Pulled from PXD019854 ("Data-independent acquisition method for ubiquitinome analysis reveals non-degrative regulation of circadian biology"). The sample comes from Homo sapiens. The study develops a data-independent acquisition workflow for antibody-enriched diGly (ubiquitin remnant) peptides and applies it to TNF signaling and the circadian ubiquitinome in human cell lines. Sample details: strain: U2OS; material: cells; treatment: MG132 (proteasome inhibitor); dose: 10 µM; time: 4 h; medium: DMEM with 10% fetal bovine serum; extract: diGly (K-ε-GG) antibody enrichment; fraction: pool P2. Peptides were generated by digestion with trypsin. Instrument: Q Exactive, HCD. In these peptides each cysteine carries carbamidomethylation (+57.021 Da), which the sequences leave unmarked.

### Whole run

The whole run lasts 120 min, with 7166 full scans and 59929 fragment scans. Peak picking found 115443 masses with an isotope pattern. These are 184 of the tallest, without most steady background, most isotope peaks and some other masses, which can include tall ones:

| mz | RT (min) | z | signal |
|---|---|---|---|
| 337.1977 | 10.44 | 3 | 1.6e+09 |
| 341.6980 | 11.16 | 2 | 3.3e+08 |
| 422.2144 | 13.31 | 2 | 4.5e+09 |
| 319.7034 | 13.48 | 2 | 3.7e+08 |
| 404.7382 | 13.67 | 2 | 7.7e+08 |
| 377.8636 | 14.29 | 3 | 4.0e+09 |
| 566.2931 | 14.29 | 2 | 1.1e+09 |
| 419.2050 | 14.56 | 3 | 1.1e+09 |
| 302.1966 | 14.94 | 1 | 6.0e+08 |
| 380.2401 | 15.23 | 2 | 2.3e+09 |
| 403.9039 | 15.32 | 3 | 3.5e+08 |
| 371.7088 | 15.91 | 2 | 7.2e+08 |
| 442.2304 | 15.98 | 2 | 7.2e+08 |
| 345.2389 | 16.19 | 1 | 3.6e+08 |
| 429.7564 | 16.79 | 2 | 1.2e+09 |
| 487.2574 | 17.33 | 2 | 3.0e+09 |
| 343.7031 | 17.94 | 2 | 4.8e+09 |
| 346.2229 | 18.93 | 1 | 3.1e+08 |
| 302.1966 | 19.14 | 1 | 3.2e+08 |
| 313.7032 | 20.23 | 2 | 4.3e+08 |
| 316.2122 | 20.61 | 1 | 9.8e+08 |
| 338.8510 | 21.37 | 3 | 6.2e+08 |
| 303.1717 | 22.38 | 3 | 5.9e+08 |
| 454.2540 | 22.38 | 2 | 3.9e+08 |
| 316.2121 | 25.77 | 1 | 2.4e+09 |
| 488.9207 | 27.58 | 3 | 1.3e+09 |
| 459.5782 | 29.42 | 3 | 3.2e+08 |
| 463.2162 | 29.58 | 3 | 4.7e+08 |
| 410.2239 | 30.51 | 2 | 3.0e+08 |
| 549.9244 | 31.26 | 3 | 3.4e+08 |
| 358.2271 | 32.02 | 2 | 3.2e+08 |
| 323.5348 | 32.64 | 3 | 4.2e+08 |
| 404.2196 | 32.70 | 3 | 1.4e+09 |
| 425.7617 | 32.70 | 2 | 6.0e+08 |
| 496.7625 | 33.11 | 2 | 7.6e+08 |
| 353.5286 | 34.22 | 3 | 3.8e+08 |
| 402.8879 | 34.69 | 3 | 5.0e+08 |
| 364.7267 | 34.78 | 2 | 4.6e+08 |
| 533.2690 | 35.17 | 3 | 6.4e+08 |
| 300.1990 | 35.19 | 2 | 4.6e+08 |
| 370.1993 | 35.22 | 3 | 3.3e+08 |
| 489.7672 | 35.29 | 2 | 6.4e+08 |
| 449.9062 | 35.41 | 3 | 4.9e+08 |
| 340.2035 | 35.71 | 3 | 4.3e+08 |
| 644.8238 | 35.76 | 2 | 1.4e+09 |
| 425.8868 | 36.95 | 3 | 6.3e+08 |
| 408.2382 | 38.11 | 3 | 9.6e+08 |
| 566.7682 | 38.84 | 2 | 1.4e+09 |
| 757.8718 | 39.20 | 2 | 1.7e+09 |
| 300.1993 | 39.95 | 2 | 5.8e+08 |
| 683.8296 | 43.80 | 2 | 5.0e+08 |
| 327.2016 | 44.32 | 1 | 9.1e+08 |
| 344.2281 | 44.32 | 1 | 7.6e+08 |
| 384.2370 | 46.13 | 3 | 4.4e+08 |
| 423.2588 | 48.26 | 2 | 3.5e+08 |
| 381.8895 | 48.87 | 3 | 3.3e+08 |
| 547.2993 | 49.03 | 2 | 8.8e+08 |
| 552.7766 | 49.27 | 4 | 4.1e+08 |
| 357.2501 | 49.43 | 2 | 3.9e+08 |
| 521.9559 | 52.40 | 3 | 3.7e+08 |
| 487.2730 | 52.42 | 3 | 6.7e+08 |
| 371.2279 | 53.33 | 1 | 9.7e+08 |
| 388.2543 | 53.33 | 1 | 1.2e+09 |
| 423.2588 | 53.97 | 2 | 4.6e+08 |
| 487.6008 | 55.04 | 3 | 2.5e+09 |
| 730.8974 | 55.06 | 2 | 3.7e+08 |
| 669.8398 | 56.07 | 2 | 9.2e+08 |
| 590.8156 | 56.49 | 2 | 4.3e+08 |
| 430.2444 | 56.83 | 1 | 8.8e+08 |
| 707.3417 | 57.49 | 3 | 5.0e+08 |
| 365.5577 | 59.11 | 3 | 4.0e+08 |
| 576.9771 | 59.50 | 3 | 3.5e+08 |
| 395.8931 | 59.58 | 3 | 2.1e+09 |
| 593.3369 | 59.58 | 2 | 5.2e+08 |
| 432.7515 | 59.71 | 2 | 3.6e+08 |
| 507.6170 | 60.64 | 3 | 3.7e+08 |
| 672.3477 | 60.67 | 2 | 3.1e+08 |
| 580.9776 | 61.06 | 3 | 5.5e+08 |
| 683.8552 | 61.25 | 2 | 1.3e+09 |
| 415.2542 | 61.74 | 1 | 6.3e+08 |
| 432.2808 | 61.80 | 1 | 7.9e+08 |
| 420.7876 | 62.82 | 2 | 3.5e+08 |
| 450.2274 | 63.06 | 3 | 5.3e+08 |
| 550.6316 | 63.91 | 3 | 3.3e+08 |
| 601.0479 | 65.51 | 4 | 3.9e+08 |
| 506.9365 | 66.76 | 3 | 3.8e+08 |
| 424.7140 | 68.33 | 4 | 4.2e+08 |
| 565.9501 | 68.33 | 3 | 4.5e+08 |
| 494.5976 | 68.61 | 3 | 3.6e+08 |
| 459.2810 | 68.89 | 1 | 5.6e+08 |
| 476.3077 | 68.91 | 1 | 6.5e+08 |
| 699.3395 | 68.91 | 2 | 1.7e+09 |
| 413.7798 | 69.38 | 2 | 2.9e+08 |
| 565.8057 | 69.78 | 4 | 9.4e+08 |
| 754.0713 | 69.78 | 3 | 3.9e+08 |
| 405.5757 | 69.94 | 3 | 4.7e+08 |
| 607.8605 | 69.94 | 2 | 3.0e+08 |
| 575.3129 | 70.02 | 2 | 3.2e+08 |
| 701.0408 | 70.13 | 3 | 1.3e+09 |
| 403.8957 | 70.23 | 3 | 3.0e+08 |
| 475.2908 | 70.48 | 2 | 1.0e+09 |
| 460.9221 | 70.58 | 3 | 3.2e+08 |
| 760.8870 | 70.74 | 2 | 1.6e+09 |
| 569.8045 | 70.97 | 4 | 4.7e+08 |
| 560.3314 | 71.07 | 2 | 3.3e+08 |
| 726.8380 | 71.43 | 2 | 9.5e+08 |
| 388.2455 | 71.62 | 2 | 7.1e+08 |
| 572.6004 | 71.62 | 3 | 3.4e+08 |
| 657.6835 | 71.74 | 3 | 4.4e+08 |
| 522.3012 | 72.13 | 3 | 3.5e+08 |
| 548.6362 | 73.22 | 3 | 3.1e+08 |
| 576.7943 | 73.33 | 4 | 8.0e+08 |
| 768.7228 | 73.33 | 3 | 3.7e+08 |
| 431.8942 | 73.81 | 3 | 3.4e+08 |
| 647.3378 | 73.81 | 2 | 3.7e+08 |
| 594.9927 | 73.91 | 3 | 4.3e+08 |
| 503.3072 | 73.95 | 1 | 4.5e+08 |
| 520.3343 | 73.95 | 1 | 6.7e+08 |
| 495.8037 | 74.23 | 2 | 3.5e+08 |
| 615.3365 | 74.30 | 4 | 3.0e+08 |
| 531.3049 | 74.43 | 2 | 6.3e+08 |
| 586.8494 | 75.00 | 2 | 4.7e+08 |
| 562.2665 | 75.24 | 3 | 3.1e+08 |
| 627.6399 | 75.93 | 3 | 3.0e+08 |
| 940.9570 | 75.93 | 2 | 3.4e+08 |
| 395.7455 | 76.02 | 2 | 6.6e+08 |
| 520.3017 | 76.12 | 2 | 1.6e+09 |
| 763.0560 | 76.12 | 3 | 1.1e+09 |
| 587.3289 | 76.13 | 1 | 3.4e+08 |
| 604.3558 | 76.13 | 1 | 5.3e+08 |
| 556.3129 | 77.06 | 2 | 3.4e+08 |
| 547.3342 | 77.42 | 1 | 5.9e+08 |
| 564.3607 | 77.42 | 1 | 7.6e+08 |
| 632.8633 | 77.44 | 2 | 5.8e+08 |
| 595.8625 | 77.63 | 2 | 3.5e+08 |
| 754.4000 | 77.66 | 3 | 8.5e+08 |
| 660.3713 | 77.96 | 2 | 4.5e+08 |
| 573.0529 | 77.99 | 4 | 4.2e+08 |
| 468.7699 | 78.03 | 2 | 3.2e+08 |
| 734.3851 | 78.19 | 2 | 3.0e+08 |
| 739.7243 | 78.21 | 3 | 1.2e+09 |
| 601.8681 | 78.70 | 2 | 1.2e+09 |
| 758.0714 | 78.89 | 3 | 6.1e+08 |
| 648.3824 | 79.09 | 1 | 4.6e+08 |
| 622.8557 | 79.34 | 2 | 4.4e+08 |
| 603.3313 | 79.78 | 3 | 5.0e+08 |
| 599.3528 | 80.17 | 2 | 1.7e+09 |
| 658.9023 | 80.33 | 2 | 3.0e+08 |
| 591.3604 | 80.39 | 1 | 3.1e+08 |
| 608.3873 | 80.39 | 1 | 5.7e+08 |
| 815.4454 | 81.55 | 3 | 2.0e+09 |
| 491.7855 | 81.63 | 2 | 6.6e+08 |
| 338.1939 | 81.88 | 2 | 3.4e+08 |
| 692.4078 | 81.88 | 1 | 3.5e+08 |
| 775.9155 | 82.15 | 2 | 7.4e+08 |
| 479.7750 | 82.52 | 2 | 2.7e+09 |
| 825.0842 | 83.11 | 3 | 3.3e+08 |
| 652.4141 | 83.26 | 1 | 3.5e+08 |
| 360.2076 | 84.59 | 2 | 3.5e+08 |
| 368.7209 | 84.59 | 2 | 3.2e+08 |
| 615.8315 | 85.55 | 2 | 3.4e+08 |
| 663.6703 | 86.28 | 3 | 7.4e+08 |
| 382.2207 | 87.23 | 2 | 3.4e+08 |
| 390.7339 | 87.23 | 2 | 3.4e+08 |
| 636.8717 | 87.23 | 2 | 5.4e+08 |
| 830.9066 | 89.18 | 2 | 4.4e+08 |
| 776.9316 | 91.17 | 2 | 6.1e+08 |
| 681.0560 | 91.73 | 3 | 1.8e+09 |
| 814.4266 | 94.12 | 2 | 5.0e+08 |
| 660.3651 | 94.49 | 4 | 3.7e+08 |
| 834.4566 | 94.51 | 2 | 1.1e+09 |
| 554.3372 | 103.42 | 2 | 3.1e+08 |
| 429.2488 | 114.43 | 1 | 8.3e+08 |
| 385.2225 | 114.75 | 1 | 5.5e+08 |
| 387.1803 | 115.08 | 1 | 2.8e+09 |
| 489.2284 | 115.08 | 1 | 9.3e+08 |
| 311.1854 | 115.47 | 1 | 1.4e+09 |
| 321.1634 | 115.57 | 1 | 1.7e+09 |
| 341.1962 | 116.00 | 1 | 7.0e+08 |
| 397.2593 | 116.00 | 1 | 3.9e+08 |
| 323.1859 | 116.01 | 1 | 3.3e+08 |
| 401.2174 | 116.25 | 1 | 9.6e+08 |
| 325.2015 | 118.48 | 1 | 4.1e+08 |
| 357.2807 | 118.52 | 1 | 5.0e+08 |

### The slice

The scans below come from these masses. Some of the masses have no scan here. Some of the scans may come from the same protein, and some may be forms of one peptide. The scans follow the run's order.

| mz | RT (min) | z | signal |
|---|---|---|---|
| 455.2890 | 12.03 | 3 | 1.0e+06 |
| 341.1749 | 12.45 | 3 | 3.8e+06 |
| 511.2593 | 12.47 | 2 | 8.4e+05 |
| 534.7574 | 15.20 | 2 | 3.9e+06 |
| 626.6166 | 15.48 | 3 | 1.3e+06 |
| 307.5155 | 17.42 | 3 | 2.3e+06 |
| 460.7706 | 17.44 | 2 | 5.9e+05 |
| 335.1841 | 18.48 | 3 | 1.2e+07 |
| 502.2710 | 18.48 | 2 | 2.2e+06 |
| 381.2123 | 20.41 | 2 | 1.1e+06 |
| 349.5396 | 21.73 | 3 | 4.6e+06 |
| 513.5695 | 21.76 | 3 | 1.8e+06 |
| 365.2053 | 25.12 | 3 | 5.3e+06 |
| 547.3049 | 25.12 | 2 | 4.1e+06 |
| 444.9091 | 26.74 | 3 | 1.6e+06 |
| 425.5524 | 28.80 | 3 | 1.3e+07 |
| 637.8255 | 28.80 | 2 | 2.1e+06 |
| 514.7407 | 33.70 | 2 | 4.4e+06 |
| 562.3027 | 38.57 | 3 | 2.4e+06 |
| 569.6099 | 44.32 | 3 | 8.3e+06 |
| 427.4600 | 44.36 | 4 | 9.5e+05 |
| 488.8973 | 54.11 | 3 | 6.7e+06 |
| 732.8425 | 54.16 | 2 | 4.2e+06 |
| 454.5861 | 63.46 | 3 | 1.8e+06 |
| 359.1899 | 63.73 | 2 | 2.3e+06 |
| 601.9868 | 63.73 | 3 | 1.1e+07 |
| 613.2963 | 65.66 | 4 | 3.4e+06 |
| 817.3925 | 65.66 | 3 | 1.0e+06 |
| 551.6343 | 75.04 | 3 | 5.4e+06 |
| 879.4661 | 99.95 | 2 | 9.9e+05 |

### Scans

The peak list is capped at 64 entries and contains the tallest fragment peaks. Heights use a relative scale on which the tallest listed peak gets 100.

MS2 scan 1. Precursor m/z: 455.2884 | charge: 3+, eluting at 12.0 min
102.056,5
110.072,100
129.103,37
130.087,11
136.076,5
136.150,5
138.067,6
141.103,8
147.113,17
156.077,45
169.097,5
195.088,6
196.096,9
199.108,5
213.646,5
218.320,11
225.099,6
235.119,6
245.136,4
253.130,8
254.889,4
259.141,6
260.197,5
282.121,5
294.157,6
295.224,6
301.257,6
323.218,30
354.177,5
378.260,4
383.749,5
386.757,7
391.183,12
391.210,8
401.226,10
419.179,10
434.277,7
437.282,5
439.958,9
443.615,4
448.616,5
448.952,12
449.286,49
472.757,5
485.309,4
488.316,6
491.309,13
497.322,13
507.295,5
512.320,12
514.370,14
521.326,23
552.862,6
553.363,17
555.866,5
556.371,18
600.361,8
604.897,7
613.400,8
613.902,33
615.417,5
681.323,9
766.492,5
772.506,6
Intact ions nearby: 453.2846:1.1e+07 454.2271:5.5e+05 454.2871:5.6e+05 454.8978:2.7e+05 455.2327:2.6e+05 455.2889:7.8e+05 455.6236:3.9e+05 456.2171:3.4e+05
Interpreted peaks: no ion series assigned
Proposed peptide: no peptide assigned

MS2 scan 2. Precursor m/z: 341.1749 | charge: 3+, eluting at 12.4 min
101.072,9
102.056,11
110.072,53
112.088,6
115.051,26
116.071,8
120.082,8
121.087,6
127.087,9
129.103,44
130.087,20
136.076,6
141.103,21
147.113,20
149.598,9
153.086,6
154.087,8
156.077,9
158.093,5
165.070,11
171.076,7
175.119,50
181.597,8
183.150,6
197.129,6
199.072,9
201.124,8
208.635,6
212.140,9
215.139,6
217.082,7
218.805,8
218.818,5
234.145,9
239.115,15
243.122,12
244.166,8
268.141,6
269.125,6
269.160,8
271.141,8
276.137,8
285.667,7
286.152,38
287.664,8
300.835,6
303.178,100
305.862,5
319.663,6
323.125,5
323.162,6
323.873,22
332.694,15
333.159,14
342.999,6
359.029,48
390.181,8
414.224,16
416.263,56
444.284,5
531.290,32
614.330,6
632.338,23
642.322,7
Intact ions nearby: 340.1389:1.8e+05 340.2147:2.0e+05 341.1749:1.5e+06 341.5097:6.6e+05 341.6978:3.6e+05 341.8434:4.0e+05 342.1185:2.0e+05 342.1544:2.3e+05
Interpreted peaks: y1 +R = 175.119 | y2 +Q = 303.178 | y3 +I = 416.263 | y3^2 = 208.635 | y4 +D = 531.290 | y5 +T = 632.338 | b2 +M[Oxidation]K[GG] = 390.181 | y1-NH3 = 158.093 | y2-NH3 = 286.152 | y5-H2O = 614.330 | imm. Q = 101.072 | imm. R-NH3 = 112.088
Proposed peptide: M[Oxidation]K[GG]TDIQR
Reliability: 0.99
Source protein: ATP-dependent 6-phosphofructokinase, liver type (PFKL, P17858)

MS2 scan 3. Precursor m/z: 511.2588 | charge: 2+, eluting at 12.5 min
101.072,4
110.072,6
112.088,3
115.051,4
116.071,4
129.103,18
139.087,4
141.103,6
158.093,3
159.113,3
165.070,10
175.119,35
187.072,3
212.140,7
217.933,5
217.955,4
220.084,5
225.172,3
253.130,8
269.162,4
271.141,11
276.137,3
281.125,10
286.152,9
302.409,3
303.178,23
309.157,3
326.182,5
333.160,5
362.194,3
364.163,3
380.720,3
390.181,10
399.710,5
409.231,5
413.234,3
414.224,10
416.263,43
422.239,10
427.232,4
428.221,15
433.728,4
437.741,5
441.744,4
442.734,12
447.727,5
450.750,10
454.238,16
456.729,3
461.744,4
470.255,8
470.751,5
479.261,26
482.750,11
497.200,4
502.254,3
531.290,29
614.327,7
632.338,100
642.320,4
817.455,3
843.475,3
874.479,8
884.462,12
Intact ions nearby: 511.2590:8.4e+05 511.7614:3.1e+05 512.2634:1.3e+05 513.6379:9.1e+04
Same neutral mass as scan 2, at another charge and at about the same time. Recurring here: scan 2's b2, y1, y2, y3, y4 and y5.
Interpreted peaks: y1 +R = 175.119 | y2 +Q = 303.178 | y3 +I = 416.263 | y4 +D = 531.290 | y5 +T = 632.338 | y6 +K[GG] = 874.479 | y6^2 = 437.741 | b2 +M[Oxidation]K[GG] = 390.181 | y1-NH3 = 158.093 | y2-NH3 = 286.152 | y5-H2O = 614.327 | b2-CH4SO = 326.182 | b3-CH4SO = 427.232 | prec-CH4SO^2 = 479.261 | prec-H2O^2 = 502.254 | imm. Q = 101.072 | imm. R-NH3 = 112.088
Proposed peptide: M[Oxidation]K[GG]TDIQR
Reliability: 0.99
Source protein: ATP-dependent 6-phosphofructokinase, liver type (PFKL, P17858)

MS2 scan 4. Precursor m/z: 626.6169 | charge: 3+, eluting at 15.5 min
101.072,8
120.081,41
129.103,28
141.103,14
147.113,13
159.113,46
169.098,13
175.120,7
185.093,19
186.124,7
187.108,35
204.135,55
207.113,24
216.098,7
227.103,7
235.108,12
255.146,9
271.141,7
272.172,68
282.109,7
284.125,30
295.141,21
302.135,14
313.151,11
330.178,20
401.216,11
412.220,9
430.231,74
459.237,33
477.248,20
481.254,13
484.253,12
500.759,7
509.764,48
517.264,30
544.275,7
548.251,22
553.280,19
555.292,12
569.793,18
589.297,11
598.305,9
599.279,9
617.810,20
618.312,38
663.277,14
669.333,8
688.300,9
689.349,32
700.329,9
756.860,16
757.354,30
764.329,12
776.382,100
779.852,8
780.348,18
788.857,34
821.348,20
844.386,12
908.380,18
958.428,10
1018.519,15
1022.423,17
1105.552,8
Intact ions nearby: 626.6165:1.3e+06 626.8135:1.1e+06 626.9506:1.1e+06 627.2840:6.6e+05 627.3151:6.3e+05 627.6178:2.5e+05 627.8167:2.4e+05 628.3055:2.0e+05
Interpreted peaks: y1 +R = 175.120 | y2 +P = 272.172 | y3 +E = 401.216 | y4 +M[Oxidation] = 548.251 | y5 +D = 663.277 | y6 +T = 764.329 | y7 +G = 821.348 | y8 +S = 908.380 | y9 +N = 1022.423 | y13^2 = 788.857 | b2 +VS = 187.108 | b3 +D = 302.135 | y2-NH3 = 255.146 | y4-CH4SO = 484.253 | y6-CH4SO = 700.329 | y7-CH4SO = 757.354 | y8-CH4SO = 844.386 | y9-CH4SO = 958.428 | y11-NH3^2 = 688.300 | y13-CH4SO^2 = 756.860 | y13-H2O^2 = 779.852 | y13-NH3^2 = 780.348 | b2-H2O = 169.098 | b3-H2O = 284.125 | b11-H2O^2 = 599.279 | a2 = 159.113 | int(PSQ-H2O) = 295.141 | int(PSQ) = 313.151 | int(PSQK[GG]) = 555.292 | int(PSQK[GG]N) = 669.333 | imm. Q = 101.072
Proposed peptide: VSDPSQK[GG]NSGTDM[Oxidation]EPR
Reliability: 0.99
Source protein: InaD-like protein (PATJ, Q8NI35)

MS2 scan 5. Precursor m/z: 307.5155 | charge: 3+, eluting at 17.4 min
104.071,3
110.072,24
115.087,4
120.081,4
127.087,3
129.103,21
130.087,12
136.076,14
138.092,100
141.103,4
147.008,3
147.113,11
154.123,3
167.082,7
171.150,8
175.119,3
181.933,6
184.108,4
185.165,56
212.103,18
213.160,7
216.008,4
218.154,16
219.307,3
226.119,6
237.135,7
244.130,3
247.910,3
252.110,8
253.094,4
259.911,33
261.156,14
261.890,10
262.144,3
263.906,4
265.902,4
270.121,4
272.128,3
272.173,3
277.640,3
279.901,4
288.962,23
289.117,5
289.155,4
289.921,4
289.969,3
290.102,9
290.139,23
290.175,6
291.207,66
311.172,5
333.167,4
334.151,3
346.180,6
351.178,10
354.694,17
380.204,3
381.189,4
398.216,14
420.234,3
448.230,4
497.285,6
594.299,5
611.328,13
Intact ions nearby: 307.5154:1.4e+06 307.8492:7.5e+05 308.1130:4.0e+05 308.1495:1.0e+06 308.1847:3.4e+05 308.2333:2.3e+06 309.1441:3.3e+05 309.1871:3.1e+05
Interpreted peaks: y1 +K = 147.113 | y2 +N = 261.156 | y3 +H = 398.216 | y4 +V = 497.285 | y5 +N = 611.328 | y6^2 +P = 354.694 | b2 +VI = 213.160 | y1-H2O = 129.103 | y1-NH3 = 130.087 | y2-NH3 = 244.130 | y3-H2O = 380.204 | y3-NH3 = 381.189 | y5-NH3 = 594.299 | y6-NH3^2 = 346.180 | a2 = 185.165 | int(PNV) = 311.172 | int(NVH) = 351.178 | int(PNVH) = 448.230 | imm. H = 110.072
Proposed peptide: VIPNVHNK
Reliability: 0.99
Source protein: InaD-like protein (PATJ, Q8NI35)

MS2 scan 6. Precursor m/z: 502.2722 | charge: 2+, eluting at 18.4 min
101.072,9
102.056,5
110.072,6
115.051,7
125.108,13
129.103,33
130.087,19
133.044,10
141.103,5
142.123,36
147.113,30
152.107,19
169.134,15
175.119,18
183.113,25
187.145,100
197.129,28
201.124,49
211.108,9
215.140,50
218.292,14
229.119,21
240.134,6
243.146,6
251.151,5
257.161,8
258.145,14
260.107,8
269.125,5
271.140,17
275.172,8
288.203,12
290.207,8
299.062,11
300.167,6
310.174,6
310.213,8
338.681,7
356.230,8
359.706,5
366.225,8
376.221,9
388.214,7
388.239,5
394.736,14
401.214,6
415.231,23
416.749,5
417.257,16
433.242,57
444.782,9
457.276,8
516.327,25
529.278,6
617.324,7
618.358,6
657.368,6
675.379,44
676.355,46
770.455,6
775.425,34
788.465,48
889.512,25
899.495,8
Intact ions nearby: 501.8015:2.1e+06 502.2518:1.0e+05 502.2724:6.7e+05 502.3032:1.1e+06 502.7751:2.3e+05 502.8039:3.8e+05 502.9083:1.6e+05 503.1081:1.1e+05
Interpreted peaks: y1 +R = 175.119 | y2 +K[GG] = 417.257 | y3 +V = 516.327 | y4 +C = 676.355 | y4^2 = 338.681 | y5 +V = 775.425 | y5^2 = 388.214 | b2 +EV = 229.119 | b2-H2O = 211.108 | b3-H2O = 310.174 | a1 = 102.056 | a2 = 201.124 | imm. C(cam) = 133.044
Proposed peptide: EVVCVK[GG]R
Reliability: 0.98
Source protein: Bone morphogenetic protein receptor type-1A (BMPR1A, P36894)

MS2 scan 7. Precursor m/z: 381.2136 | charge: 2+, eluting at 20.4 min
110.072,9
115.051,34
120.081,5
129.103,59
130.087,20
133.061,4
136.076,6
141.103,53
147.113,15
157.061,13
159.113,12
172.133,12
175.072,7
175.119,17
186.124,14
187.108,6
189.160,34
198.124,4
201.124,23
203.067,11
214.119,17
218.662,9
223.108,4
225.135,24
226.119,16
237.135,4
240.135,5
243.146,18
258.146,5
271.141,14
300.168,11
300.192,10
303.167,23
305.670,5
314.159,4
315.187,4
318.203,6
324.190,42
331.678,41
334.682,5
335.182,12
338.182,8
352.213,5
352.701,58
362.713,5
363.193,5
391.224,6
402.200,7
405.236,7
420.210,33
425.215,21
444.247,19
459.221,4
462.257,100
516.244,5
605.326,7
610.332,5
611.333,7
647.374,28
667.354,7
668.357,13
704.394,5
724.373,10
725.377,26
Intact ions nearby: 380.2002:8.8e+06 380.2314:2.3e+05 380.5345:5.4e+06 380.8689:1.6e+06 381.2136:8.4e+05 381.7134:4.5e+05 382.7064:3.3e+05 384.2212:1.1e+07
Interpreted peaks: y1 +K = 147.113 | y4 +VSE = 462.257 | y6 +KG = 647.374 | y6^2 = 324.190 | b2 +NK = 243.146 | b3 +G = 300.168 | y1-H2O = 129.103 | y1-NH3 = 130.087 | y2-H2O = 258.146 | y4-H2O = 444.247 | y6-H2O^2 = 315.187 | b2-H2O = 225.135 | b2-NH3 = 226.119
Proposed peptide: NKGVSEK
Reliability: 0.75
Competing matches: something unlisted (prob. 0.25)
Source protein: Vacuolar protein sorting-associated protein 45 (VPS45, Q9NRW7), if the peptide is right

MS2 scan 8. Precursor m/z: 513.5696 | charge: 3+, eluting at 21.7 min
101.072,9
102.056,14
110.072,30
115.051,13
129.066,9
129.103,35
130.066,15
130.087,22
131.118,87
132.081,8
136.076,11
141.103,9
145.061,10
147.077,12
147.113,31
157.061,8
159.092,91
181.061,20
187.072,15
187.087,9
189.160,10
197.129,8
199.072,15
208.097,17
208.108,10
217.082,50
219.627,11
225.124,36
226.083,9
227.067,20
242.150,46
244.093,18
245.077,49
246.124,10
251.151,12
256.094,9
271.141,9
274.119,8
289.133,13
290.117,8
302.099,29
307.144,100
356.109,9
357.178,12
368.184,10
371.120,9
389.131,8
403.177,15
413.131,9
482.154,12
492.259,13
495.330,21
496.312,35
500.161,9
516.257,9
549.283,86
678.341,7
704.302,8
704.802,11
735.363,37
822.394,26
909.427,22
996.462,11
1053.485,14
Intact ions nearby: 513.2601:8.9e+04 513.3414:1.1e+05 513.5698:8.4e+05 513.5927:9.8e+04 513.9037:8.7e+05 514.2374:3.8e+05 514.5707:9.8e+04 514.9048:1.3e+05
Interpreted peaks: y1 +K = 147.113 | y2 +C = 307.144 | y3 +K[GG] = 549.283 | y4 +W = 735.363 | y4^2 = 368.184 | y5 +S = 822.394 | y6 +S = 909.427 | y7 +S = 996.462 | y8 +G = 1053.485 | b2 +LQ = 242.150 | b3 +D = 357.178 | y1-H2O = 129.103 | y1-NH3 = 130.087 | y2-H2O = 289.133 | y2-NH3 = 290.117 | y11-H2O^2 = 704.302 | y11-NH3^2 = 704.802 | b2-NH3 = 225.124 | int(GS) = 145.061 | int(EG) = 187.072 | int(DE-CO) = 217.082 | int(DE-H2O) = 227.067 | int(QD) = 244.093 | int(DE) = 245.077 | int(SW-CO) = 246.124 | int(SW) = 274.119 | int(DEG) = 302.099 | int(DEGS) = 389.131 | int(K[GG]C) = 403.177 | int(SWK[GG]) = 516.257 | imm. Q = 101.072 | imm. E = 102.056 | imm. W = 159.092
Proposed peptide: LQDEGSSSWK[GG]CK
Reliability: 0.99
Source protein: Acetyl-coenzyme A transporter 1 (SLC33A1, O00400)

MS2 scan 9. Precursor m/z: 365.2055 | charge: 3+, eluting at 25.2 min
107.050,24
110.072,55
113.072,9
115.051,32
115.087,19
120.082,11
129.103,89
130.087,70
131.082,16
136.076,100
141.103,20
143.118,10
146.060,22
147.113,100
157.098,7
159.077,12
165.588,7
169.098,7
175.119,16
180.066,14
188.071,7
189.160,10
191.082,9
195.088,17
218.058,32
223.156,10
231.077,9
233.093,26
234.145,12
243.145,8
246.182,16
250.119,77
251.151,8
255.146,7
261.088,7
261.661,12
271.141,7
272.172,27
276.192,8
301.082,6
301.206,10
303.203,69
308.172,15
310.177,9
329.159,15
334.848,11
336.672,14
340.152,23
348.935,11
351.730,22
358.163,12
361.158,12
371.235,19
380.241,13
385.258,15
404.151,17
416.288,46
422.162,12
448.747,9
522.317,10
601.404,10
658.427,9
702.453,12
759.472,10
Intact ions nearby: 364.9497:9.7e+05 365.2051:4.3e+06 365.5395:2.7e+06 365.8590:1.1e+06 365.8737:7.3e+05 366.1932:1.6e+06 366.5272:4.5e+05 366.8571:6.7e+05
Interpreted peaks: y1 +K = 147.113 | y2 +V = 246.182 | y3 +G = 303.203 | y4 +L = 416.288 | y5 +K[GG] = 658.427 | y6 +T = 759.472 | y6^2 = 380.241 | y1-H2O = 129.103 | y1-NH3 = 130.087 | y6-H2O^2 = 371.235 | b2-NH3 = 261.088 | a2 = 250.119 | imm. Y = 136.076
Proposed peptide: NYGTK[GG]LGVK
Reliability: 0.99
Source protein: ATP-dependent 6-phosphofructokinase, liver type (PFKL, P17858)

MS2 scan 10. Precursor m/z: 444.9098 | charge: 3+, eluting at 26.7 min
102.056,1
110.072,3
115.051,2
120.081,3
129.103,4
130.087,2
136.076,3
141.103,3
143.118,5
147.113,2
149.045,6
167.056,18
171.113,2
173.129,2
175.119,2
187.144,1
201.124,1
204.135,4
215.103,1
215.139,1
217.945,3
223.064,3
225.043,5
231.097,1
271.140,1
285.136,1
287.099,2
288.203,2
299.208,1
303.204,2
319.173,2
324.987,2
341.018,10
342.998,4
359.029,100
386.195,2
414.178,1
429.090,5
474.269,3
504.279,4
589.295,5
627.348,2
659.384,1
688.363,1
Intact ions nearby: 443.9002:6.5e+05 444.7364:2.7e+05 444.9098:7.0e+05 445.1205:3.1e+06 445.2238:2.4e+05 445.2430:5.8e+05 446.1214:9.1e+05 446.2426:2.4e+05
Interpreted peaks: y1 +K = 147.113 | y2 +G = 204.135 | y3 +V = 303.204 | y5 +GN = 474.269 | y6 +D = 589.295 | y7 +V = 688.363 | y1-H2O = 129.103 | y1-NH3 = 130.087 | b5-H2O = 627.348
Proposed peptide: TK[GG]SLTVDGNVGK
Reliability: 0.90
Source protein: Zinc finger protein 518B (ZNF518B, Q9C0D4)

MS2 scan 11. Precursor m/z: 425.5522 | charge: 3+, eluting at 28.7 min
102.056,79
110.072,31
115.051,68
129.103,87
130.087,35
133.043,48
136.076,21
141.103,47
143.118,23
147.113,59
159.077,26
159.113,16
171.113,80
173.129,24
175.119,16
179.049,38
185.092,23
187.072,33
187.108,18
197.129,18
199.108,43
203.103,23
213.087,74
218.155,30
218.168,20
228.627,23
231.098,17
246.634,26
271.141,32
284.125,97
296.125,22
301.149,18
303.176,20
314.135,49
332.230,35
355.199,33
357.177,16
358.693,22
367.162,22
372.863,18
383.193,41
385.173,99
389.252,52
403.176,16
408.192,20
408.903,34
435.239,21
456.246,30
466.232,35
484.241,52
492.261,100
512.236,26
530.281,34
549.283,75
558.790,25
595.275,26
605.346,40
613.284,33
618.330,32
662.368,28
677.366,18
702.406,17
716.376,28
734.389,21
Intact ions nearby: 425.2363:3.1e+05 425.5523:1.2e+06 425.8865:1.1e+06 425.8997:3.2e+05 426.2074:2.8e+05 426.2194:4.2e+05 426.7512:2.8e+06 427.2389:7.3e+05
Interpreted peaks: y1 +K = 147.113 | y2 +K[GG] = 389.252 | y3 +C = 549.283 | y4 +L = 662.368 | b2 +TP = 199.108 | b3 +D = 314.135 | b4 +A = 385.173 | b5 +V = 484.241 | b6 +E = 613.284 | y1-H2O = 129.103 | y1-NH3 = 130.087 | b3-H2O = 296.125 | b4-H2O = 367.162 | b5-H2O = 466.232 | b6-H2O = 595.275 | a2 = 171.113 | a4 = 357.177 | a5 = 456.246 | int(PDA) = 284.125 | int(PDAV) = 383.193 | int(PDAVE) = 512.236 | imm. E = 102.056 | imm. C(cam) = 133.043
Proposed peptide: TPDAVELCK[GG]K
Reliability: 0.99
Source protein: Acetyl-coenzyme A transporter 1 (SLC33A1, O00400)

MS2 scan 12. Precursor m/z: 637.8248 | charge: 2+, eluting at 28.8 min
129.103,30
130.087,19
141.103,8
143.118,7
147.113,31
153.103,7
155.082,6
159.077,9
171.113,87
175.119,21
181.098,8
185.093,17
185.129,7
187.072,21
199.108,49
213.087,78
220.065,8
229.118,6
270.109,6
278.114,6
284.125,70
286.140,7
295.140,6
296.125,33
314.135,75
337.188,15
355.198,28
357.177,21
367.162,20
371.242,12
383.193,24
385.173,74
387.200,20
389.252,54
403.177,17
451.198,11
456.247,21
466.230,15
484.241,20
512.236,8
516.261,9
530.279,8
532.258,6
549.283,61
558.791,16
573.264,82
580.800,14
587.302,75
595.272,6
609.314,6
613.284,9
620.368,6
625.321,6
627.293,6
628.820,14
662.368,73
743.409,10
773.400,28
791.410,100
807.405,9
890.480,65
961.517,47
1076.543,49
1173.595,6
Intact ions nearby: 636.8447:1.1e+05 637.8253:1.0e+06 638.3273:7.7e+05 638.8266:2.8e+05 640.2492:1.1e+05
The same neutral mass as scan 11, at another charge and at about the same time. Shared peaks include that scan's b3, b4, b5, b6, y1, y2, y3 and y4.
Interpreted peaks: y1 +K = 147.113 | y2 +K[GG] = 389.252 | y3 +C = 549.283 | y4 +L = 662.368 | y5 +E = 791.410 | y6 +V = 890.480 | y7 +A = 961.517 | y8 +D = 1076.543 | y9 +P = 1173.595 | y9^2 = 587.302 | b2 +TP = 199.108 | b3 +D = 314.135 | b4 +A = 385.173 | b5 +V = 484.241 | b6 +E = 613.284 | y1-H2O = 129.103 | y1-NH3 = 130.087 | y2-H2O = 371.242 | y3-NH3 = 532.258 | y5-H2O = 773.400 | y5-H2O^2 = 387.200 | b2-H2O = 181.098 | b3-H2O = 296.125 | b4-H2O = 367.162 | b5-H2O = 466.230 | b6-H2O = 595.272 | a2 = 171.113 | a3 = 286.140 | a4 = 357.177 | a5 = 456.247 | prec-H2O^2 = 628.820 | int(DA-CO) = 159.077 | int(PD-CO) = 185.093 | int(DA) = 187.072 | int(PD) = 213.087 | int(VE) = 229.118 | int(PDA) = 284.125 | int(PDAV) = 383.193 | int(CK[GG]) = 403.177 | int(PDAVE) = 512.236 | int(LCK[GG]) = 516.261 | int(PDAVEL) = 625.321
Proposed peptide: TPDAVELCK[GG]K
Reliability: 0.99
Source protein: Acetyl-coenzyme A transporter 1 (SLC33A1, O00400)

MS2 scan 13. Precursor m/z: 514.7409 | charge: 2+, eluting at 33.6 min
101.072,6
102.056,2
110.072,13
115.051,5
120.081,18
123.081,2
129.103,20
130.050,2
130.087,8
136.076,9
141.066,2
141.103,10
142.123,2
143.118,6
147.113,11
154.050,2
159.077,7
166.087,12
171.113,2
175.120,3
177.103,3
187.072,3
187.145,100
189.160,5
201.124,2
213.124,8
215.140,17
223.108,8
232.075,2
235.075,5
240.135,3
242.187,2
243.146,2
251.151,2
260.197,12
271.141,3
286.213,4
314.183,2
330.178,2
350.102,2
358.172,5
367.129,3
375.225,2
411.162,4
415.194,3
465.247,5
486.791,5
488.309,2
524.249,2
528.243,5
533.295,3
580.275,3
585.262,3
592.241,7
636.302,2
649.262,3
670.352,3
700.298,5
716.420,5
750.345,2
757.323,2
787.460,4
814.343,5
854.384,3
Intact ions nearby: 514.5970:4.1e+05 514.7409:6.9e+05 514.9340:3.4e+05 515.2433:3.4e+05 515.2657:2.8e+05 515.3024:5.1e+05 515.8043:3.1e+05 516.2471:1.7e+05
Interpreted peaks: y1 +F = 166.087 | y2 +G = 223.108 | y3 +K[GG] = 465.247 | y4 +D = 580.275 | y6 +SM[Oxidation] = 814.343 | b2 +TL = 215.140 | y6-CH4SO = 750.345 | a2 = 187.145 | int(LS) = 201.124 | int(SM[Oxidation]) = 235.075 | int(DK[GG]-CO) = 330.178 | int(SM[Oxidation]D) = 350.102 | int(DK[GG]) = 358.172 | int(DK[GG]G) = 415.194 | int(SM[Oxidation]DK[GG]) = 592.241 | imm. F = 120.081
Proposed peptide: TLSM[Oxidation]DK[GG]GF
Reliability: 0.99
Source protein: ATP-dependent 6-phosphofructokinase, liver type (PFKL, P17858)

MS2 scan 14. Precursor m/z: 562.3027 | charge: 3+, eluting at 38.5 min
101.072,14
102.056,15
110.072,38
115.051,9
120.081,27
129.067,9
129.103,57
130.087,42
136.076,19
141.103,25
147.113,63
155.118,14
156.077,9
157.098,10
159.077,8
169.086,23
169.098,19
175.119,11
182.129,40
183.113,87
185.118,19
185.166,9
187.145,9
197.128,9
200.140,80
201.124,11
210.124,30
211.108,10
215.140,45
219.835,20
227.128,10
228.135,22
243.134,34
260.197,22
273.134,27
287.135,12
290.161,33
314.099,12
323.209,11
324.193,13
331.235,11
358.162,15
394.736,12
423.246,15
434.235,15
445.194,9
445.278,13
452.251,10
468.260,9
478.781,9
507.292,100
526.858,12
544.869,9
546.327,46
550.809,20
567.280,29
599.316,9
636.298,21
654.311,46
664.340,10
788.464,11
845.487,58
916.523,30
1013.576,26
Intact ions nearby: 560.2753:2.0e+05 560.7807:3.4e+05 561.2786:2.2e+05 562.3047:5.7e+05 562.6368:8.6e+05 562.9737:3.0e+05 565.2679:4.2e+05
Interpreted peaks: y1 +K = 147.113 | y2 +L = 260.197 | y3 +A = 331.235 | y4 +N = 445.278 | y5 +T = 546.327 | y6 +K[GG] = 788.464 | y6^2 = 394.736 | y7 +G = 845.487 | y7^2 = 423.246 | y8 +A = 916.523 | y9 +P = 1013.576 | y9^2 = 507.292 | y10^2 +S = 550.809 | b2 +QV = 228.135 | y1-H2O = 129.103 | y1-NH3 = 130.087 | y11-H2O^2 = 599.316 | b2-H2O = 210.124 | b2-NH3 = 211.108 | b3-H2O = 323.209 | b3-NH3 = 324.193 | b4-H2O = 452.251 | b5-H2O = 567.280 | b6-H2O = 654.311 | a1 = 101.072 | a2 = 200.140 | int(AG) = 129.067 | int(PA-CO) = 141.103 | int(PA) = 169.098 | int(LE-CO) = 215.140 | int(LE) = 243.134 | int(TNA) = 287.135 | int(LED) = 358.162 | int(LEDS) = 445.194 | int(PAGK[GG]) = 468.260 | imm. E = 102.056
Proposed peptide: QVLEDSPAGK[GG]TNALK
Reliability: 0.99
Source protein: InaD-like protein (PATJ, Q8NI35)

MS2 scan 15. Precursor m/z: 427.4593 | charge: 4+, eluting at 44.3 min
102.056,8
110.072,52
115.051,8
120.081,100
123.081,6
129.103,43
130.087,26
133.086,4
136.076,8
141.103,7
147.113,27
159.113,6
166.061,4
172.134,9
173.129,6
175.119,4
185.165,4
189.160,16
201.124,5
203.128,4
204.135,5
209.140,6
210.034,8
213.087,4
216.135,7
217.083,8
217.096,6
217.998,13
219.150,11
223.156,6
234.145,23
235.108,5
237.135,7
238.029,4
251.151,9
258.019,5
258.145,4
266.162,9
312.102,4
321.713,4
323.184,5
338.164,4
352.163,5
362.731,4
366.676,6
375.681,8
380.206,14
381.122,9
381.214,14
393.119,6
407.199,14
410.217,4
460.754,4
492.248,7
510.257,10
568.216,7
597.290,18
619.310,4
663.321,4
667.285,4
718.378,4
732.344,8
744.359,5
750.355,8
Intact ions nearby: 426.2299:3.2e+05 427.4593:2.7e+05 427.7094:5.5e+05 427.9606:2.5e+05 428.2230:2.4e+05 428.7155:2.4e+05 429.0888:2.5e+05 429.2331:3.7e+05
Interpreted peaks: y1 +K = 147.113 | y2 +S = 234.145 | y3 +F = 381.214 | y4 +E = 510.257 | y5 +S = 597.290 | y6 +F = 744.359 | b2 +K[GG]H = 380.206 | b5 +PDA = 663.321 | b6 +S = 750.355 | b6^2 = 375.681 | y1-H2O = 129.103 | y1-NH3 = 130.087 | y2-H2O = 216.135 | y4-H2O = 492.248 | b6-H2O = 732.344 | b6-H2O^2 = 366.676 | int(PD) = 213.087 | int(SE) = 217.083 | int(FS-H2O) = 217.096 | int(FS) = 235.108 | int(ASV) = 258.145 | imm. E = 102.056 | imm. H = 110.072 | imm. F = 120.081
Proposed peptide: K[GG]HPDASVNFSEFSK
Reliability: 0.99
Source protein: High mobility group protein B1 (HMGB1, P09429)

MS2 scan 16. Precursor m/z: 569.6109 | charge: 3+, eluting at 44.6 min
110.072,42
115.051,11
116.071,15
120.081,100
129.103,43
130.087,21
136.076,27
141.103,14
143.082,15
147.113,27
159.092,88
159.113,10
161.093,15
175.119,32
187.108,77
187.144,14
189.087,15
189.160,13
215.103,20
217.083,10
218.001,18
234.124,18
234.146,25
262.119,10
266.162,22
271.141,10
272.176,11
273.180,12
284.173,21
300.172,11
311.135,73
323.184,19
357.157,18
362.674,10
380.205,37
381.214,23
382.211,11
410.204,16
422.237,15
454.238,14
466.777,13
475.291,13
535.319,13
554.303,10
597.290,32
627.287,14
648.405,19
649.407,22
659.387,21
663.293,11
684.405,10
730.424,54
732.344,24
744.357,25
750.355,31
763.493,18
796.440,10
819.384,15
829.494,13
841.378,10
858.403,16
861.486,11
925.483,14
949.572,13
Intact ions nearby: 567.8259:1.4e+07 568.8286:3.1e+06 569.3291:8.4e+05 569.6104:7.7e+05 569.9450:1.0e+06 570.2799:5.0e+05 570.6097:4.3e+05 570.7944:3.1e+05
Same neutral mass as scan 15, at another charge and at about the same time. The peaks in common include scan 15's b2, b6, y1, y2, y3, y5 and y6.
Interpreted peaks: y1 +K = 147.113 | y2 +S = 234.146 | y3 +F = 381.214 | y5 +SE = 597.290 | y6 +F = 744.357 | y7 +N = 858.403 | b2 +K[GG]H = 380.205 | b6 = 750.355 | y1-H2O = 129.103 | y1-NH3 = 130.087 | y7-NH3 = 841.378 | b6-H2O = 732.344 | imm. H = 110.072 | imm. F = 120.081
Proposed peptide: K[GG]HPDASVNFSEFSK
Reliability: 0.99
Source protein: High mobility group protein B1 (HMGB1, P09429)

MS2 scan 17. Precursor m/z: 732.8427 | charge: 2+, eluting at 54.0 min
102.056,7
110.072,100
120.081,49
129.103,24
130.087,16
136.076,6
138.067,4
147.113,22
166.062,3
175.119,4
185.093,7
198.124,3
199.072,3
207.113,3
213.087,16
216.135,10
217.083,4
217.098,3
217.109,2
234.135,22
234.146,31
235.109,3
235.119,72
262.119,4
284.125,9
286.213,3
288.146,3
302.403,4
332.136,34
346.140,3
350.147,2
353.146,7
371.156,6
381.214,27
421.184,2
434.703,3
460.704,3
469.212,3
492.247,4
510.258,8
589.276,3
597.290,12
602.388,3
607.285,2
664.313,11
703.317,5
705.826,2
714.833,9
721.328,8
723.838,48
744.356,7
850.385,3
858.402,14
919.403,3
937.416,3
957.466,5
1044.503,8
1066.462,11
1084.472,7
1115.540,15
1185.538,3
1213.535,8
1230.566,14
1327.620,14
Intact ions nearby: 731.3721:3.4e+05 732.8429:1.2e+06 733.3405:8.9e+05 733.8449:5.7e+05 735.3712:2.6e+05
Against scan 15, the neutral mass is about 242.14 Da lighter. The peaks in common include that scan's y1, y2, y3, y4, y5 and y6. Moved by the same mass: scan 15's b5 to 421.184 (b4 here).
Interpreted peaks: y1 +K = 147.113 | y2 +S = 234.146 | y3 +F = 381.214 | y4 +E = 510.258 | y5 +S = 597.290 | y6 +F = 744.356 | y7 +N = 858.402 | y8 +V = 957.466 | y9 +S = 1044.503 | y10 +A = 1115.540 | y11 +D = 1230.566 | y12 +P = 1327.620 | y12^2 = 664.313 | b2 +HP = 235.119 | b3 +D = 350.147 | b4 +A = 421.184 | b6 +SV = 607.285 | b7 +N = 721.328 | b8^2 +F = 434.703 | b10 +SE = 1084.472 | y1-H2O = 129.103 | y1-NH3 = 130.087 | y2-H2O = 216.135 | y4-H2O = 492.247 | b2-H2O = 217.109 | b3-H2O = 332.136 | b6-H2O = 589.276 | b7-H2O = 703.317 | b8-H2O = 850.385 | b9-H2O = 937.416 | b9-H2O^2 = 469.212 | b10-H2O = 1066.462 | b11-H2O = 1213.535 | prec-H2O^2 = 723.838 | int(PD-CO) = 185.093 | int(SE-H2O) = 199.072 | int(FS-CO) = 207.113 | int(PD) = 213.087 | int(SE) = 217.083 | int(FS-H2O) = 217.098 | int(FS) = 235.109 | int(NF) = 262.119 | int(PDA) = 284.125 | int(PDAS) = 371.156 | imm. E = 102.056 | imm. H = 110.072 | imm. F = 120.081
Proposed peptide: HPDASVNFSEFSK
Reliability: 0.99
Source protein: High mobility group protein B1 (HMGB1, P09429)

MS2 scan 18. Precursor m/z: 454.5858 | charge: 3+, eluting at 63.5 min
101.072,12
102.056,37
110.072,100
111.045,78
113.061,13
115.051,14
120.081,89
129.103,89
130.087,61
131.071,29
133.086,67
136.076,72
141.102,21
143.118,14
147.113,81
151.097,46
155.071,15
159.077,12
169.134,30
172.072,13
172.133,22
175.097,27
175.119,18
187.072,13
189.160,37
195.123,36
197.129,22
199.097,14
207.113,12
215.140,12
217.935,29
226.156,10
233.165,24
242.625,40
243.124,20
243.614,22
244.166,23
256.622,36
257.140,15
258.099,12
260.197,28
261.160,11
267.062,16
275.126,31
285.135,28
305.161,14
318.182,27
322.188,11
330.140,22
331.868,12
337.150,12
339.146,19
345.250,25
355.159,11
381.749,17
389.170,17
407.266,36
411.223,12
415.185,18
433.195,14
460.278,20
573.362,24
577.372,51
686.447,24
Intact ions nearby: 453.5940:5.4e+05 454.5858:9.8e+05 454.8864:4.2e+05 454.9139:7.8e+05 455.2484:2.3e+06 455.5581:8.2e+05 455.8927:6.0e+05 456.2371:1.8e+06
Interpreted peaks: y1 +K = 147.113 | y2 +I = 260.197 | y3 +F = 407.266 | y5 +GI = 577.372 | b2 +NG = 172.072 | y1-H2O = 129.103 | y1-NH3 = 130.087 | imm. E = 102.056 | imm. F = 120.081
Proposed peptide: NGEELK[GG]GIFIK
Reliability: 0.99
Source protein: InaD-like protein (PATJ, Q8NI35)

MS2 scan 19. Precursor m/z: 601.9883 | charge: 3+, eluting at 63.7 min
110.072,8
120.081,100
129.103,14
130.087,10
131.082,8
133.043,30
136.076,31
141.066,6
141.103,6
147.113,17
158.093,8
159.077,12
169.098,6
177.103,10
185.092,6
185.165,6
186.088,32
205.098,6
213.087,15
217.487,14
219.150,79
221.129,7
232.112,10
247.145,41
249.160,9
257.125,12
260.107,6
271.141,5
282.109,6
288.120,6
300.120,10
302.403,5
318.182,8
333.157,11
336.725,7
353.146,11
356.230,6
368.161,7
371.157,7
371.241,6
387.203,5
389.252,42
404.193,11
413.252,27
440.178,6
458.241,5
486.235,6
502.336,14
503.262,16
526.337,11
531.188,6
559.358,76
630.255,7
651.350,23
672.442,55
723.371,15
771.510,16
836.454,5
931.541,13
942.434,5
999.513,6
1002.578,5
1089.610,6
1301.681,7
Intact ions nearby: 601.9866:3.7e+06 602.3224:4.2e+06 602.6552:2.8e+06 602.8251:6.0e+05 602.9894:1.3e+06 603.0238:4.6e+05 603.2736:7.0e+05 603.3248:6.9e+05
Interpreted peaks: y1 +K = 147.113 | y2 +K[GG] = 389.252 | y3 +L = 502.336 | y4 +G = 559.358 | y5 +I = 672.442 | y5^2 = 336.725 | y6 +V = 771.510 | y7 +C = 931.541 | y8 +A = 1002.578 | y9 +S = 1089.610 | y11 +PD = 1301.681 | y11^2 = 651.350 | b2 +VF = 247.145 | b3 +A = 318.182 | b5 +NA = 503.262 | y1-H2O = 129.103 | y1-NH3 = 130.087 | y2-H2O = 371.241 | b5-NH3 = 486.235 | a2 = 219.150 | int(SA-CO) = 131.082 | int(SA-H2O) = 141.066 | int(AP-CO) = 141.103 | int(AN-CO) = 158.093 | int(SA) = 159.077 | int(AP) = 169.098 | int(PD-CO) = 185.092 | int(AN) = 186.088 | int(PD) = 213.087 | int(CV-CO) = 232.112 | int(ANA) = 257.125 | int(CV) = 260.107 | int(PDS-H2O) = 282.109 | int(PDS) = 300.120 | int(FAN) = 333.157 | int(LK[GG]) = 356.230 | int(APDS) = 371.157 | int(FANA) = 404.193 | int(GLK[GG]) = 413.252 | int(IGLK[GG]) = 526.337 | int(PDSAC) = 531.188 | int(PDSACV) = 630.255 | imm. F = 120.081 | imm. C(cam) = 133.043
Proposed peptide: VFANAPDSACVIGLK[GG]K
Reliability: 0.99
Source protein: ATP-dependent 6-phosphofructokinase, liver type (PFKL, P17858)
Looks chimeric with: GFYIYQEGVK [z=2] - b2 = 205.098 | b3 = 368.161 | y6 = 723.371 | y7 = 836.454 | y8 = 999.513

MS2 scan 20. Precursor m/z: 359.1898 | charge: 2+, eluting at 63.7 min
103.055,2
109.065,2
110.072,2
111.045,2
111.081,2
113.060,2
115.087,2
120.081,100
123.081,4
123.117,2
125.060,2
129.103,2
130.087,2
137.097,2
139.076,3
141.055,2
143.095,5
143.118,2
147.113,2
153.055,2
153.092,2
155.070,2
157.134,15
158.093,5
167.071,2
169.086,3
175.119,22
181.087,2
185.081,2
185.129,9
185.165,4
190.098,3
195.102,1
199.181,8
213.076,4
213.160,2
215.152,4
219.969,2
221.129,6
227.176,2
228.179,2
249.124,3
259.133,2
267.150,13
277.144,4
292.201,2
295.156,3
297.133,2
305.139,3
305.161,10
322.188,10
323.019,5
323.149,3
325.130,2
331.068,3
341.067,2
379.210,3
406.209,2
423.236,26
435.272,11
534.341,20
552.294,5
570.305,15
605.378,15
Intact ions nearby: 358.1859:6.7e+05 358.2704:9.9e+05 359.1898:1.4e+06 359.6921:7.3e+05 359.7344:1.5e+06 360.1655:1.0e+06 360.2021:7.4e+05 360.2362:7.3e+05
Interpreted peaks: no ion series assigned
Proposed peptide: unassigned

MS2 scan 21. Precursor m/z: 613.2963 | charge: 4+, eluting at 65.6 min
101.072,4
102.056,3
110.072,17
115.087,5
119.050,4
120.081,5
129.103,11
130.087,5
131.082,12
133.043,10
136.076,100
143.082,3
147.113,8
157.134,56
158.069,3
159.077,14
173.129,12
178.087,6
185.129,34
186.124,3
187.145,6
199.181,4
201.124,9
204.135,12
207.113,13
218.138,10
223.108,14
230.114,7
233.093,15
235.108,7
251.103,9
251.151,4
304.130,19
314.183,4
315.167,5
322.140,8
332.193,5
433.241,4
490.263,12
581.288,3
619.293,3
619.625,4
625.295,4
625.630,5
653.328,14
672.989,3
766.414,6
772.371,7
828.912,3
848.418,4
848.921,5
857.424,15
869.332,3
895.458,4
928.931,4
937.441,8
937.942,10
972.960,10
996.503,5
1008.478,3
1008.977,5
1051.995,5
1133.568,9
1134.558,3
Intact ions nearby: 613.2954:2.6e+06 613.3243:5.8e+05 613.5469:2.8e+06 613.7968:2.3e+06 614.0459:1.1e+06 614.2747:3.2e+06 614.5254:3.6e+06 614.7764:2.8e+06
Interpreted peaks: y1 +K = 147.113 | y2 +G = 204.135 | y3 +Q = 332.193 | y4 +T = 433.241 | y5 +G = 490.263 | y6 +Y = 653.328 | y7 +I = 766.414 | y8 +E = 895.458 | y9 +T = 996.503 | y10 +H = 1133.568 | y13^2 +CHL = 772.371 | y14^2 +L = 828.912 | y15^2 +G = 857.424 | y16^2 +C = 937.441 | y16^3 = 625.295 | y17^2 +A = 972.960 | y18^2 +A = 1008.478 | y19^2 +S = 1051.995 | b2 +LA = 185.129 | y1-H2O = 129.103 | y1-NH3 = 130.087 | y2-H2O = 186.124 | y3-H2O = 314.183 | y3-NH3 = 315.167 | y15-H2O^2 = 848.418 | y16-NH3^2 = 928.931 | a2 = 157.134 | int(AA-CO) = 115.087 | int(SA-CO) = 131.082 | int(AA) = 143.082 | int(SA) = 159.077 | int(AY-CO) = 207.113 | int(YS-CO) = 223.108 | int(TQ) = 230.114 | int(YS-H2O) = 233.093 | int(AY) = 235.108 | int(YS) = 251.103 | int(HL) = 251.151 | int(AYS-H2O) = 304.130 | int(AYS) = 322.140 | imm. Q = 101.072 | imm. E = 102.056 | imm. H = 110.072 | imm. C(cam) = 133.043 | imm. Y = 136.076 | y16^3+i = 625.630 | y15-H2O^2+i = 848.921 | y16^2+i = 937.942 | y18^2+i = 1008.977
Proposed peptide: LAYSAACGLCHLHTEIYGTQGK
Reliability: 0.99
Source protein: Bone morphogenetic protein receptor type-1A (BMPR1A, P36894)

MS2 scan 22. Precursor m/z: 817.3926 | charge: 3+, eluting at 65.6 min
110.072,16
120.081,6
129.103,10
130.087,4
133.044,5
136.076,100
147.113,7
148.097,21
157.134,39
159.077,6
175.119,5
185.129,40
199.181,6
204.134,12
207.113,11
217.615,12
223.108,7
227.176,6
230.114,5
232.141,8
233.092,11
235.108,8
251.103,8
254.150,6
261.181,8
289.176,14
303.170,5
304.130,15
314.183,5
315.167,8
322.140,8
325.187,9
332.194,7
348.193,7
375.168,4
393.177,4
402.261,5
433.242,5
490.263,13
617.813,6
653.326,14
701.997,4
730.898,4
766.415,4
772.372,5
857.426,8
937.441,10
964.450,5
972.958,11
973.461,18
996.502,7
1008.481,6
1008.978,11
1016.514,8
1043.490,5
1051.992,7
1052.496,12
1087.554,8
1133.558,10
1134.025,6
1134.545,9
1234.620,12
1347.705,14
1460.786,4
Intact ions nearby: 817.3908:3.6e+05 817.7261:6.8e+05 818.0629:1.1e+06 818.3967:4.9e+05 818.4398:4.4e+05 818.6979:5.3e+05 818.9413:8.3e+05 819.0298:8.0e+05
Same neutral mass as scan 21, at another charge and at about the same time. Shared peaks include scan 21's y9, y10, y13^2, y15^2, y16^2, y17^2, y18^2 and y19^2.
Interpreted peaks: y1 +K = 147.113 | y2 +G = 204.134 | y3 +Q = 332.194 | y4 +T = 433.242 | y5 +G = 490.263 | y6 +Y = 653.326 | y7 +I = 766.415 | y9 +TE = 996.502 | y10 +H = 1133.558 | y13^2 +CHL = 772.372 | y15^2 +GL = 857.426 | y16^2 +C = 937.441 | y17^2 +A = 972.958 | y18^2 +A = 1008.481 | y19^2 +S = 1051.992 | b2 +LA = 185.129 | b3 +Y = 348.193 | y1-H2O = 129.103 | y1-NH3 = 130.087 | y3-H2O = 314.183 | y3-NH3 = 315.167 | y17-NH3^2 = 964.450 | y19-NH3^2 = 1043.490 | a2 = 157.134 | int(SA) = 159.077 | int(AY-CO) = 207.113 | int(YS-CO) = 223.108 | int(TQ) = 230.114 | int(YS-H2O) = 233.092 | int(AY) = 235.108 | int(YS) = 251.103 | int(AYS-H2O) = 304.130 | int(AYS) = 322.140 | int(AYSA) = 393.177 | imm. H = 110.072 | imm. C(cam) = 133.044 | imm. Y = 136.076 | y17^2+i = 973.461 | y18^2+i = 1008.978 | y19^2+i = 1052.496
Proposed peptide: LAYSAACGLCHLHTEIYGTQGK
Reliability: 0.99
Source protein: Bone morphogenetic protein receptor type-1A (BMPR1A, P36894)

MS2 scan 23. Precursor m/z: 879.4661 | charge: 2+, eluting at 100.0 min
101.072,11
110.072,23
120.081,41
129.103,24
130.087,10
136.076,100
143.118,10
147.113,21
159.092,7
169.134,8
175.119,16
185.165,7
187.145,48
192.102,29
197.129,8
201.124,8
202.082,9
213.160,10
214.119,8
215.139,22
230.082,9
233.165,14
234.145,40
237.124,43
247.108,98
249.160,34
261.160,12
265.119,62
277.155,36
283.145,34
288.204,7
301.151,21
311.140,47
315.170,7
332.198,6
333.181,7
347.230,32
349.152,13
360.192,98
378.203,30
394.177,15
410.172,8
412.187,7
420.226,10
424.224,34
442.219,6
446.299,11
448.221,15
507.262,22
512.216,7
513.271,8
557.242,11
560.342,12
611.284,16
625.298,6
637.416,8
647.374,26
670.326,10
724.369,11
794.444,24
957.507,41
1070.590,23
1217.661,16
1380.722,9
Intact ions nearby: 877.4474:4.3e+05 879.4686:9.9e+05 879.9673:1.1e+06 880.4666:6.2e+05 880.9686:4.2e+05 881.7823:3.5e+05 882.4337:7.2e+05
Interpreted peaks: y1 +K = 147.113 | y2 +S = 234.145 | y3 +I = 347.230 | y4 +V = 446.299 | y5 +N = 560.342 | y6 +S = 647.374 | y7 +F = 794.444 | y8 +Y = 957.507 | y9 +I = 1070.590 | y10 +F = 1217.661 | y11 +Y = 1380.722 | b2 +YT = 265.119 | b3 +I = 378.203 | y1-H2O = 129.103 | y1-NH3 = 130.087 | b2-H2O = 247.108 | b3-H2O = 360.192 | b5-H2O = 670.326 | a2 = 237.124 | int(VI-CO) = 185.165 | int(TI-CO) = 187.145 | int(TI-H2O) = 197.129 | int(IS) = 201.124 | int(SN) = 202.082 | int(VI) = 213.160 | int(NV) = 214.119 | int(TI) = 215.139 | int(FI-CO) = 233.165 | int(IY-CO) = 249.160 | int(FI) = 261.160 | int(IY) = 277.155 | int(YF-CO) = 283.145 | int(SNV) = 301.151 | int(YF) = 311.140 | int(FSN) = 349.152 | int(IYF) = 424.224 | int(FSNV) = 448.221 | int(YFSN) = 512.216 | imm. F = 120.081 | imm. Y = 136.076
Proposed peptide: YTIYFIYFSNVISK
Reliability: 0.99
Source protein: Vacuolar protein sorting-associated protein 45 (VPS45, Q9NRW7)

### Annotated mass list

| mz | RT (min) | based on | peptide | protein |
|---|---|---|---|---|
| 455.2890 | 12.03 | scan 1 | unknown | - |
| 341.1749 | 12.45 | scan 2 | M[Oxidation]K[GG]TDIQR | PFKL |
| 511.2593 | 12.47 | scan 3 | M[Oxidation]K[GG]TDIQR | PFKL |
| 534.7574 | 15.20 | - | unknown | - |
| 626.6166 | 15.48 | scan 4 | VSDPSQK[GG]NSGTDM[Oxidation]EPR | PATJ |
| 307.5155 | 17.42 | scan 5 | VIPNVHNK | PATJ |
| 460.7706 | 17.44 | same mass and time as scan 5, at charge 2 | VIPNVHNK | PATJ |
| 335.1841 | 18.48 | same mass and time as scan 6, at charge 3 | EVVCVK[GG]R | BMPR1A |
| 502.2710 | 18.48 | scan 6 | EVVCVK[GG]R | BMPR1A |
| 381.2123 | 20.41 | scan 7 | NKGVSEK (uncertain) | VPS45, if the peptide is right |
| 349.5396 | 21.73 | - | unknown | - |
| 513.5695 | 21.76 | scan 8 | LQDEGSSSWK[GG]CK | SLC33A1 |
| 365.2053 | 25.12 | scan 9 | NYGTK[GG]LGVK | PFKL |
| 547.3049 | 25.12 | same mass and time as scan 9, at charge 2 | NYGTK[GG]LGVK | PFKL |
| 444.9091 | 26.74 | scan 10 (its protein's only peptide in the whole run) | TK[GG]SLTVDGNVGK | ZNF518B (rests on one peptide) |
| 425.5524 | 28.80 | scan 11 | TPDAVELCK[GG]K | SLC33A1 |
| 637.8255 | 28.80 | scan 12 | TPDAVELCK[GG]K | SLC33A1 |
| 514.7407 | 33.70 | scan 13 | TLSM[Oxidation]DK[GG]GF | PFKL |
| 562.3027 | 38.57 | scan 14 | QVLEDSPAGK[GG]TNALK | PATJ |
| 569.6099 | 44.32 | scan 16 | K[GG]HPDASVNFSEFSK | HMGB1 |
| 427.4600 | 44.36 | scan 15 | K[GG]HPDASVNFSEFSK | HMGB1 |
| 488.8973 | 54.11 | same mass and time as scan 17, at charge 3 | HPDASVNFSEFSK | HMGB1 |
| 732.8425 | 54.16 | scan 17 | HPDASVNFSEFSK | HMGB1 |
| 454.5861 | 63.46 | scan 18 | NGEELK[GG]GIFIK | PATJ |
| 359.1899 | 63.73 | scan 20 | unknown | - |
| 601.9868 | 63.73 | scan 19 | VFANAPDSACVIGLK[GG]K | PFKL |
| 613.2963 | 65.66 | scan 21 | LAYSAACGLCHLHTEIYGTQGK | BMPR1A |
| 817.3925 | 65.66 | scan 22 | LAYSAACGLCHLHTEIYGTQGK | BMPR1A |
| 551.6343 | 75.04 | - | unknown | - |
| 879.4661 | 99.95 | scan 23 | YTIYFIYFSNVISK | VPS45 |

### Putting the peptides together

- Scans 2, 3, 9, 13 and 19: 4 peptides of ATP-dependent 6-phosphofructokinase, liver type (PFKL, P17858). These scans cover residues 615-621, 673-681, 699-714 and 773-780 of its 780 residues.
- Scans 4, 5, 14 and 18: 4 peptides of InaD-like protein (PATJ, Q8NI35). These scans cover residues 1095-1120, 1165-1172 and 1660-1675 of its 1801 residues.
- Scans 6, 21 and 22: 2 peptides of Bone morphogenetic protein receptor type-1A (BMPR1A, P36894). These scans cover residues 334-355 and 472-478 of its 532 residues.
- Scans 8, 11 and 12: 2 peptides of Acetyl-coenzyme A transporter 1 (SLC33A1, O00400). These scans cover residues 489-498 and 535-546 of its 549 residues.
- Scans 15, 16 and 17: 2 peptides of High mobility group protein B1 (HMGB1, P09429). These scans cover residues 30-43 of its 215 residues.